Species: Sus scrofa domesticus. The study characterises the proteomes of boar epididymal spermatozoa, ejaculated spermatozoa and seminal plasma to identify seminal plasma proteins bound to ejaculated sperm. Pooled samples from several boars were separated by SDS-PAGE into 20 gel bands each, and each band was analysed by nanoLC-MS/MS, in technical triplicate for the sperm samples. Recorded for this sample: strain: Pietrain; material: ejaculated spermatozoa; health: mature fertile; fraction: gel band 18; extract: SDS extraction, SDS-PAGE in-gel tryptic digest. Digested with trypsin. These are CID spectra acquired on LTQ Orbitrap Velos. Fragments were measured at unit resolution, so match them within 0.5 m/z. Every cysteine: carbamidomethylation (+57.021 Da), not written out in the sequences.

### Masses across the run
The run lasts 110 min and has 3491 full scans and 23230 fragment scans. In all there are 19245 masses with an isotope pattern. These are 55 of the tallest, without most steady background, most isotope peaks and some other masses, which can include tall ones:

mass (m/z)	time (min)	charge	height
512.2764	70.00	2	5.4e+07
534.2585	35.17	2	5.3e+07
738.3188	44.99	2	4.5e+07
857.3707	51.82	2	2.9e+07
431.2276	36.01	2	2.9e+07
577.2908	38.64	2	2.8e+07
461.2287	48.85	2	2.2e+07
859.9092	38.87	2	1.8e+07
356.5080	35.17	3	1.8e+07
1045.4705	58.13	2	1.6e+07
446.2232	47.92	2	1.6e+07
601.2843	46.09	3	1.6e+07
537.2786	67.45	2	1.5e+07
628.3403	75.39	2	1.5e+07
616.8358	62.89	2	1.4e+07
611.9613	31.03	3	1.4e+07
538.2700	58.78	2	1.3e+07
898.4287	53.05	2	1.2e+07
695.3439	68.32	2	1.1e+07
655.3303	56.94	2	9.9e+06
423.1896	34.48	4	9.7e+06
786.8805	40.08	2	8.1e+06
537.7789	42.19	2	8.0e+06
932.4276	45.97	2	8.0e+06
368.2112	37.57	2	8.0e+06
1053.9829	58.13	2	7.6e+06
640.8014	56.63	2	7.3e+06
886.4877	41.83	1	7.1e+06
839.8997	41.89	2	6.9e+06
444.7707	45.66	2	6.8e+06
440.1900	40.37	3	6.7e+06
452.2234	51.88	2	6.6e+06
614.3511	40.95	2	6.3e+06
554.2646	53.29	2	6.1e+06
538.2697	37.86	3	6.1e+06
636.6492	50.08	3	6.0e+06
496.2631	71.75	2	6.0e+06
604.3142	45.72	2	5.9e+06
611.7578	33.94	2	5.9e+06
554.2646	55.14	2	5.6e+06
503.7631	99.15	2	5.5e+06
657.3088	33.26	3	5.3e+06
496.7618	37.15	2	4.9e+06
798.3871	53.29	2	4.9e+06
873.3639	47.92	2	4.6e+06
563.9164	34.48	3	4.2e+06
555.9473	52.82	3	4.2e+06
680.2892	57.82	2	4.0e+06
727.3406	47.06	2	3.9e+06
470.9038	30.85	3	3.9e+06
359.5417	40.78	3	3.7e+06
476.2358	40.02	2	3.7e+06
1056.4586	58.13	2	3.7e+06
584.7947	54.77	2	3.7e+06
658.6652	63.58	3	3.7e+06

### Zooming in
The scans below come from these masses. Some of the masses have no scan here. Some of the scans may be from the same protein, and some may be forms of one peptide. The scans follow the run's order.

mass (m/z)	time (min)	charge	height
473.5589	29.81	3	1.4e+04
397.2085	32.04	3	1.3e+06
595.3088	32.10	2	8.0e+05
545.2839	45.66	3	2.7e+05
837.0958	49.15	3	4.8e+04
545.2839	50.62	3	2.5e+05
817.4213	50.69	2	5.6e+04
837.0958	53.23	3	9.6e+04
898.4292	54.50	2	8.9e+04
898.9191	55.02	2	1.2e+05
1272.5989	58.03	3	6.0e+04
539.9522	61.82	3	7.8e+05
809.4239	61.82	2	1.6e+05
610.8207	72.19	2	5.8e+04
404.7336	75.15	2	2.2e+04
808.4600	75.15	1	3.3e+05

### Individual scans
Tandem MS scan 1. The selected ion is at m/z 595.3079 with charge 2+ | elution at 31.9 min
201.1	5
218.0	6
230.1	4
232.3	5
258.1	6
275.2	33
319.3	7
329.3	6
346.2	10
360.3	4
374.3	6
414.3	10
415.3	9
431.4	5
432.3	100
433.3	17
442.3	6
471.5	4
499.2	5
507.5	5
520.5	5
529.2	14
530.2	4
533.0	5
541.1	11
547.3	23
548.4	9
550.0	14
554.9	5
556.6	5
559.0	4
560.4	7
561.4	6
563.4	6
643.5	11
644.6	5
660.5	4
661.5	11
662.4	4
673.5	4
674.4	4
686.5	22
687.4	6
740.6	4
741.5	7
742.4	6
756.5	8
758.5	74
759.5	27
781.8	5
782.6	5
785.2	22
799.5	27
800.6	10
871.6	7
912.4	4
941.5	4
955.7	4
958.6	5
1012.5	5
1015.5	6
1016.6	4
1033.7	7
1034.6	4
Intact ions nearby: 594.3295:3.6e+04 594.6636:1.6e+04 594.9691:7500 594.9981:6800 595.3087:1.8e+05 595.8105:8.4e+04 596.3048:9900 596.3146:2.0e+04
Annotated peaks:
y2 232.3
b3 275.2
y3 319.3
a4 346.2
b4 374.3
y4-H2O 414.3
y4 432.3
y4 M+1 433.3
y5 547.3
y5 M+1 548.4
b6 643.5
b6 M+1 644.6
y6-NH3 686.5
y6-NH3 M+1 687.4
b7-NH3 741.5
b7 758.5
b7 M+1 759.5
y7-NH3 799.5
y7-NH3 M+1 800.6
b8 871.6
b9-NH3 941.5
b9 958.6
Proposed peptides:
* CGGVLRDLSGR, probability 0.99

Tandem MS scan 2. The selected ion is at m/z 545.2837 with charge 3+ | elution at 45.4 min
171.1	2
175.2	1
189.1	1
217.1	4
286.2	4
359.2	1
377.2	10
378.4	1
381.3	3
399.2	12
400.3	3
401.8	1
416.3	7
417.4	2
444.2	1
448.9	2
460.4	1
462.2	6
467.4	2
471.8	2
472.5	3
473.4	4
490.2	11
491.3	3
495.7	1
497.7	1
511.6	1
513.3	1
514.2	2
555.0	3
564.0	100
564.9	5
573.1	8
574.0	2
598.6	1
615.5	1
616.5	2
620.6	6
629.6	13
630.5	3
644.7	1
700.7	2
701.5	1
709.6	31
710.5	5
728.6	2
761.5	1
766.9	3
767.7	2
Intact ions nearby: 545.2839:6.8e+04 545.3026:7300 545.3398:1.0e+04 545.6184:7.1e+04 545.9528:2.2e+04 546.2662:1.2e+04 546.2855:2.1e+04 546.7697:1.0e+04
Annotated peaks:
b2 217.1
b3 377.2
b3 M+1 378.4
y4-NH3 399.2
y4-NH3 M+1 400.3
y4 416.3
y4 M+1 417.4
a4 462.2
y9++ 471.8
b4 490.2
b4 M+1 491.3
y10-H2O++ 564.0
y10++ 573.1
y11++ 629.6
y12++ 709.6
y13++ 766.9
Proposed peptides:
* TDCIW[Oxidation]TILAKPGSR, probability 0.75

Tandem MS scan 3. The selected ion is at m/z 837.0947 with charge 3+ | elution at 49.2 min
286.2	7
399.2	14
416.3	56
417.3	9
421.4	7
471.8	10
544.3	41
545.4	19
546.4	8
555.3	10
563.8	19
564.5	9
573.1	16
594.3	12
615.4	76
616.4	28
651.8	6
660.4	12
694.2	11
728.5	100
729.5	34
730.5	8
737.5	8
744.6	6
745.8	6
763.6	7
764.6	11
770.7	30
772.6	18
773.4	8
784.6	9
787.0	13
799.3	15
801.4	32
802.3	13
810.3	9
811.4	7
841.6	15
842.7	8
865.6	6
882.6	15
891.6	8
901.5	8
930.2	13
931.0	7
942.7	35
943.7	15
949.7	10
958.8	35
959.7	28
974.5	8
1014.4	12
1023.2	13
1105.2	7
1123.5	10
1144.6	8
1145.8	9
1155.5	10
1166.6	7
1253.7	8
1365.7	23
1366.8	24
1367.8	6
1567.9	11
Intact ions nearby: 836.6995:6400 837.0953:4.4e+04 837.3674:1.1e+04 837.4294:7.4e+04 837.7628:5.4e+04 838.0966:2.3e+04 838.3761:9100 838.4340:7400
Annotated peaks:
y4-NH3 399.2
y4 416.3
y4 M+1 417.3
y8++ 421.4
y9++ 471.8
y5 544.3
y5 M+1 545.4
y10++ 573.1
b5 594.3
y6 615.4
y6 M+1 616.4
y7 728.5
y7 M+1 729.5
y20+++ 770.7
b13++ 784.6
y8 841.6
y8 M+1 842.7
b15-H2O++ 882.6
b15++ 891.6
y16++ 930.2
y9 942.7
y9 M+1 943.7
y17-H2O++ 949.7
y17++ 958.8
b17-H2O++ 974.5
y18++ 1023.2
y10 1144.6
y20++ 1155.5
b12 1365.7
b13 1567.9
Proposed peptides:
* ISTYEGPKTDCIW[Oxidation]TILAKPGSR, probability 0.90

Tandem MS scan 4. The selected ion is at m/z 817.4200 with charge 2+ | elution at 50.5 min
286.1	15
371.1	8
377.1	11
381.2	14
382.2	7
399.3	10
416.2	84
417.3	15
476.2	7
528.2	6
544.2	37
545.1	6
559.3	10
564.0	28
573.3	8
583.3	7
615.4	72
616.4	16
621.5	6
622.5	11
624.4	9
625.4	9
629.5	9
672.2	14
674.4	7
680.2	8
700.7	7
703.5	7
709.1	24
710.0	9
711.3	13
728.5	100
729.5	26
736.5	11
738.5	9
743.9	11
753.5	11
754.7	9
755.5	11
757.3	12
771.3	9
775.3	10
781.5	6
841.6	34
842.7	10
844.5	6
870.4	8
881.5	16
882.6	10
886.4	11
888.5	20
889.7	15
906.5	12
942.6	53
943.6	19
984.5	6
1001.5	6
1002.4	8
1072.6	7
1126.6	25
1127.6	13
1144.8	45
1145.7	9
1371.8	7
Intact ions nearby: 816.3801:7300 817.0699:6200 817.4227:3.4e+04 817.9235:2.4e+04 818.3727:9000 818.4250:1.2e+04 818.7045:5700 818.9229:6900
Compared with scan 3, this peptide measures about 875.44 Da lighter. Recurring here: scan 3's y4, y5, y6, y7, y8, y9 and y10.
Annotated peaks:
b3 377.1
y4-NH3 399.3
y4 416.2
y4 M+1 417.3
y5 544.2
y5 M+1 545.1
y10-H2O++ 564.0
y6 615.4
y6 M+1 616.4
y11++ 629.5
b5-H2O 674.4
y7 728.5
y7 M+1 729.5
b6-H2O 775.3
y8 841.6
y8 M+1 842.7
b7-H2O 888.5
b7 906.5
y9 942.6
y9 M+1 943.6
b8-H2O 1001.5
b9-H2O 1072.6
y10 1144.8
y10 M+1 1145.7
Proposed peptides:
* TDCIW[Oxidation]TILAKPGSR, probability 0.90

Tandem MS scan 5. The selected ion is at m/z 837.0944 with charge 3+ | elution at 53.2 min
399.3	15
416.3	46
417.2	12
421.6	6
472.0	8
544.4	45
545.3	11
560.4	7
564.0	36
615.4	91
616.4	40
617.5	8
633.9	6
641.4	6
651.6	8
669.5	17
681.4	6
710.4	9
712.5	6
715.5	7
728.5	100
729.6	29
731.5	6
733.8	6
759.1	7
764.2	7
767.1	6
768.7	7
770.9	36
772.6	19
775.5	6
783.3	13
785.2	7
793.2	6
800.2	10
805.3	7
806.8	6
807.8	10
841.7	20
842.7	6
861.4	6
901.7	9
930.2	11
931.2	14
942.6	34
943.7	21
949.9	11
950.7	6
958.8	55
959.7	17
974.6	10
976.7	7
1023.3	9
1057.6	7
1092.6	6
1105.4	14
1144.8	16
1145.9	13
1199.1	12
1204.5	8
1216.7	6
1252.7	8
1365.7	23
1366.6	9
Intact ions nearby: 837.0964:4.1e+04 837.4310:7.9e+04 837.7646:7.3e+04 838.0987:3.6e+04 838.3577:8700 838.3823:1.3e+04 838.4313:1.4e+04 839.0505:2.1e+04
Same precursor as scan 3, but 4 min later. Shared peaks include scan 3's y7, y8, y9, y9++, y10, y16++, y17++ and y18++.
Annotated peaks:
y4-NH3 399.3
y4 416.3
y4 M+1 417.2
y9++ 472.0
y5 544.4
y5 M+1 545.3
y6 615.4
y6 M+1 616.4
y7 728.5
y7 M+1 729.6
y13++ 767.1
b13-H2O++ 775.5
y8 841.7
y8 M+1 842.7
y16++ 930.2
y9 942.6
y9 M+1 943.7
y17++ 958.8
b17-H2O++ 974.6
y18++ 1023.3
b10 1092.6
y10 1144.8
y10 M+1 1145.9
b11 1252.7
b12 1365.7
b12 M+1 1366.6
Proposed peptides:
* ISTYEGPKTDCIW[Oxidation]TILAKPGSR, probability 0.90

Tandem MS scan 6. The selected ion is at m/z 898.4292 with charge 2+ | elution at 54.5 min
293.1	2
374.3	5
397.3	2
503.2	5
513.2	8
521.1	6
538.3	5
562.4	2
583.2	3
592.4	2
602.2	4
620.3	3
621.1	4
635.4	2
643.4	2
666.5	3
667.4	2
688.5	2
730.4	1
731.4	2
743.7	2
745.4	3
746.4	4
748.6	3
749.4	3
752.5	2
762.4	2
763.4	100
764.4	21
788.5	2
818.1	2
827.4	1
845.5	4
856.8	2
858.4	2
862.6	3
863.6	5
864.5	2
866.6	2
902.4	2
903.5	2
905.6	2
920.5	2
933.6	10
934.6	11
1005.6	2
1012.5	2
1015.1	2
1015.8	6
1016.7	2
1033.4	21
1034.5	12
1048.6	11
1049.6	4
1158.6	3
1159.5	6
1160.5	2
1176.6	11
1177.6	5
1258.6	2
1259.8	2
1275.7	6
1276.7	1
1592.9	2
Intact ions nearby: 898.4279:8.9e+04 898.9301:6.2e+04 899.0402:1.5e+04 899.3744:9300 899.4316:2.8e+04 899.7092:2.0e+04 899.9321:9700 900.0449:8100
Annotated peaks:
b3-H2O 374.3
b4-H2O 503.2
y5 538.3
b5-H2O 602.2
b5 620.3
y7 666.5
b6-NH3 731.4
y8-H2O 745.4
y8-NH3 746.4
b6 748.6
y8 763.4
y8 M+1 764.4
b7-H2O 845.5
b7 863.6
b7 M+1 864.5
y10 933.6
a9 1005.6
b9 1033.4
b9 M+1 1034.5
y11 1048.6
y11 M+1 1049.6
y12-H2O 1158.6
y12 1176.6
y12 M+1 1177.6
y13 1275.7
y13 M+1 1276.7
b15 1592.9
Proposed peptides:
* EYVEVQDGLPGAGNYGK, probability 0.99

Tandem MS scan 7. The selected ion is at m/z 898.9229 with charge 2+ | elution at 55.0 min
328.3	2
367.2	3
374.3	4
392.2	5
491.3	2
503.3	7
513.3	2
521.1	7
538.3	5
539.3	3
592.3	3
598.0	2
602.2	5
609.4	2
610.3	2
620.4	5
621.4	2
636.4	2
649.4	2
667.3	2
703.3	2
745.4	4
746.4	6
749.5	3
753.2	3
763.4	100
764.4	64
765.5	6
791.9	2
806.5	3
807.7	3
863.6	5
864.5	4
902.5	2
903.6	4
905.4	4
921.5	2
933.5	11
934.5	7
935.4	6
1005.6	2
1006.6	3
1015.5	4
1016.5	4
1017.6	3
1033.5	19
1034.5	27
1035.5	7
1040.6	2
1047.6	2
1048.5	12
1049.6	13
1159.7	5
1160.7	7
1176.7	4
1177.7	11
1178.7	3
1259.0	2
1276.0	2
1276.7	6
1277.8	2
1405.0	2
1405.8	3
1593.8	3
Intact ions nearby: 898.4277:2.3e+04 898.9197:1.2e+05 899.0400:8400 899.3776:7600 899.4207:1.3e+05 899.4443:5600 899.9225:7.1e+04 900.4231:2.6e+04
Compared with scan 6, the neutral mass is about 0.99 Da heavier. Recurring here: scan 6's b5, y5, y8, y10 and y11.
Annotated peaks:
y3 367.2
b3-H2O 374.3
b3 392.2
b4-H2O 503.3
y5 538.3
b5-H2O 602.2
y6 609.4
b5 620.4
b5 M+1 621.4
y7-NH3 649.4
y8-H2O 745.4
y8-NH3 746.4
b6 749.5
y8 763.4
y8 M+1 764.4
b8 921.5
y10 933.5
y10 M+1 934.5
b9-H2O 1016.5
b9 1034.5
b9 M+1 1035.5
y11 1048.5
y12 1177.7
y12 M+1 1178.7
y13 1276.7
y13 M+1 1277.8
y14 1405.8
b15 1593.8
Proposed peptides:
* EYVEVQ[Deamidated]DGLPGAGNYGK, probability 0.60
* EYVEVQDGLPGAGN[Deamidated]YGK, probability 0.35
The peaks do not settle the modification site.

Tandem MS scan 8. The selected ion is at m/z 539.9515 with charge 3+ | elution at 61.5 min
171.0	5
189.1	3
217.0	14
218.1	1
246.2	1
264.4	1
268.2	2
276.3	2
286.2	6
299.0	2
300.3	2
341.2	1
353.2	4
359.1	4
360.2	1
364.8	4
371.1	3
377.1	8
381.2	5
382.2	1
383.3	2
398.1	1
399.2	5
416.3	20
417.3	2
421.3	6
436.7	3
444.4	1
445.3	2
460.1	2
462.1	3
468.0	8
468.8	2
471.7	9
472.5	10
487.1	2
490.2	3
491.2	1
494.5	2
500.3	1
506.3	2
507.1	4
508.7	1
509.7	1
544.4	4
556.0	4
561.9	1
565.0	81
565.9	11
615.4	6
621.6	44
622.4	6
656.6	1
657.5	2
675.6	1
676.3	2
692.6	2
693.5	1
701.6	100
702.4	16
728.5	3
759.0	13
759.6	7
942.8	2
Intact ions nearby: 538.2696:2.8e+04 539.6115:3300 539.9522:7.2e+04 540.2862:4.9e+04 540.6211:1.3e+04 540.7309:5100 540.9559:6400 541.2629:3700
Against scan 4, this peptide measures about 15.99 Da lighter. The peaks in common include scan 4's b3, y4, y5, y6 and y7. Shifted by that mass, divided by the ion's charge: that scan's y11++ to 621.6.
Annotated peaks:
a2 189.1
b2 217.0
b3-H2O 359.1
b3-H2O M+1 360.2
y7++ 364.8
b3 377.1
y4-NH3 399.2
y4 416.3
y4 M+1 417.3
y8++ 421.3
b7-H2O++ 436.7
y12+++ 468.0
y9++ 471.7
b4 490.2
b4 M+1 491.2
y5 544.4
y10-H2O++ 556.0
y10++ 565.0
y6 615.4
y11++ 621.6
y12++ 701.6
y7 728.5
y13++ 759.0
Proposed peptides:
* TDCIWTILAKPGSR, probability 0.99

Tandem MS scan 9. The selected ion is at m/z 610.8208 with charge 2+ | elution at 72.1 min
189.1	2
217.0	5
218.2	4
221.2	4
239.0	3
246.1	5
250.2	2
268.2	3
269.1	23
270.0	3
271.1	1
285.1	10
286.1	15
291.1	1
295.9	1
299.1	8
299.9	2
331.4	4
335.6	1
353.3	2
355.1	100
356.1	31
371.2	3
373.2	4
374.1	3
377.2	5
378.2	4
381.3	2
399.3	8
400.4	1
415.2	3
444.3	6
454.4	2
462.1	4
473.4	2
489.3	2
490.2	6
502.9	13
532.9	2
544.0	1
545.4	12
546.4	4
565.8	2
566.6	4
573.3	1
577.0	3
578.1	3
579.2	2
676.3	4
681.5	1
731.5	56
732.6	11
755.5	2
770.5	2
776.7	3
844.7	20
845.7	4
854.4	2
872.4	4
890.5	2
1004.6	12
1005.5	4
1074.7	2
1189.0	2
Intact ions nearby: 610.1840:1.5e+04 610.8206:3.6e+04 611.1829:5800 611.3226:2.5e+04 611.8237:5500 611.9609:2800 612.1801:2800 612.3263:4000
Compared with scan 8, this peptide measures about 397.21 Da lighter. Shared peaks include that scan's b2, b3 and b4. Moved by the same mass, divided by the ion's charge: scan 8's y7 to 331.4 (y3 here), y12++ to 502.9 (y8++ here).
Annotated peaks:
a2 189.1
b2 217.0
y3 331.4
b3 377.2
y4 444.3
a4 462.1
b4 490.2
y8++ 502.9
y5 545.4
y5 M+1 546.4
b5 676.3
y6 731.5
y6 M+1 732.6
y7 844.7
y7 M+1 845.7
b7-H2O 872.4
y8 1004.6
y8 M+1 1005.5
Proposed peptides:
* TDCIWTILAK, probability 0.99

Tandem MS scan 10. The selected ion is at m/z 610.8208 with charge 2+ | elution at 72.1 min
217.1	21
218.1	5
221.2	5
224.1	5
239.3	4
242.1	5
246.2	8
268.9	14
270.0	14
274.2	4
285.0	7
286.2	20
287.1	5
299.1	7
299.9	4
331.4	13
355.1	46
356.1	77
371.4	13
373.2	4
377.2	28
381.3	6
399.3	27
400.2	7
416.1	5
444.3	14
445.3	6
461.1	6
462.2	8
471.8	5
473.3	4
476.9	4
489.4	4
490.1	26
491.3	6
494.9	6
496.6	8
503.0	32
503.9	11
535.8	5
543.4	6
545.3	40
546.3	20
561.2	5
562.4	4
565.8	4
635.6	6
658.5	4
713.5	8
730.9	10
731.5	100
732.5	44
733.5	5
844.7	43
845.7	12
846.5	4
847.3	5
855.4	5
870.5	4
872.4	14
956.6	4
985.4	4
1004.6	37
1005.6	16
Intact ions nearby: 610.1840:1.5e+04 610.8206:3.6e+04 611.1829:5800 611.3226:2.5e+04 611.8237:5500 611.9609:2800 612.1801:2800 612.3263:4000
The same precursor as scan 9 and at about the same time. Shared peaks include scan 9's b4, y3, y4, y5, y6, y7, y8 and y8++.
Annotated peaks:
b2 217.1
y3 331.4
b3 377.2
y4 444.3
a4 462.2
b4 490.1
b4 M+1 491.3
y8++ 503.0
y5 545.3
y6-H2O 713.5
y6 731.5
y6 M+1 732.5
y7 844.7
y7 M+1 845.7
b7-H2O 872.4
b8-H2O 985.4
y8 1004.6
y8 M+1 1005.6
Proposed peptides:
* TDCIWTILAK, probability 0.99

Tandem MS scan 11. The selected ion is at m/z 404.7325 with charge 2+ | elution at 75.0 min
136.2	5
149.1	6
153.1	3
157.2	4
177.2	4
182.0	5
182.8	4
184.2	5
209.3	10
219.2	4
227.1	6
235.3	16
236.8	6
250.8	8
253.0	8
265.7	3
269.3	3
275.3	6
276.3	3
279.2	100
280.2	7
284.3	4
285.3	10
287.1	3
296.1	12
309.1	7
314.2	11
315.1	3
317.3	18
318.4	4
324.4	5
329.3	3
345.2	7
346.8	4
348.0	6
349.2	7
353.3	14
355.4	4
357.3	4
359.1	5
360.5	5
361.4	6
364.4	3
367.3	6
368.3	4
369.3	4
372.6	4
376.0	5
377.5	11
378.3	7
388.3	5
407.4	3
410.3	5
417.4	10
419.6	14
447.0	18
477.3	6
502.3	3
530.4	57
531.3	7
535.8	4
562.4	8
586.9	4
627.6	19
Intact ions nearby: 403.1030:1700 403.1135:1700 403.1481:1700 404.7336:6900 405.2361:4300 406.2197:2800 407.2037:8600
Annotated peaks:
imm(Y) 136.2
a2 219.2
y2 279.2
b4 417.4
b5 530.4
b5 M+1 531.3
y5 562.4
b6 627.6
Proposed peptides:
* VFVAIPY, probability 0.90

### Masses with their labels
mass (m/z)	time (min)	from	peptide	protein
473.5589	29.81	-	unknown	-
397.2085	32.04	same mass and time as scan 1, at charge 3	CGGVLRDLSGR	a variant or close relative of Carbohydrate-binding protein AQN-1 (P26322)
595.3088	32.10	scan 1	CGGVLRDLSGR	a variant or close relative of Carbohydrate-binding protein AQN-1 (P26322)
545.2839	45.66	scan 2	TDCIW[Oxidation]TILAKPGSR (uncertain)	Carbohydrate-binding protein AQN-1 (P26322), if the peptide is right
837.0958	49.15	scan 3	ISTYEGPKTDCIW[Oxidation]TILAKPGSR	Carbohydrate-binding protein AQN-1 (P26322)
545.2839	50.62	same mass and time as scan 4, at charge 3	TDCIW[Oxidation]TILAKPGSR	Carbohydrate-binding protein AQN-1 (P26322)
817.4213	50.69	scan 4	TDCIW[Oxidation]TILAKPGSR	Carbohydrate-binding protein AQN-1 (P26322)
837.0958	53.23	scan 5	ISTYEGPKTDCIW[Oxidation]TILAKPGSR	Carbohydrate-binding protein AQN-1 (P26322)
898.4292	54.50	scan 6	EYVEVQDGLPGAGNYGK	Carbohydrate-binding protein AQN-1 (P26322)
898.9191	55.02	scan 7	EYVEVQ[Deamidated]DGLPGAGNYGK (site uncertain)	Carbohydrate-binding protein AQN-1 (P26322)
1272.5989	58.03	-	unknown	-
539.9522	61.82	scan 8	TDCIWTILAKPGSR	Carbohydrate-binding protein AQN-1 (P26322)
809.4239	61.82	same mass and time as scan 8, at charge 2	TDCIWTILAKPGSR	Carbohydrate-binding protein AQN-1 (P26322)
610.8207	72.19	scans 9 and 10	TDCIWTILAK	Carbohydrate-binding protein AQN-1 (P26322)
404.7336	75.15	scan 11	VFVAIPY	Carbohydrate-binding protein AQN-1 (P26322)
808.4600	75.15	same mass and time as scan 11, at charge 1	VFVAIPY	Carbohydrate-binding protein AQN-1 (P26322)

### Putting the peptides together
- Scans 1, 3, 4, 5, 6, 7, 8, 9, 10 and 11: 6 peptides of Carbohydrate-binding protein AQN-1 (P26322) or of its close relatives. Scan 2 may belong here too.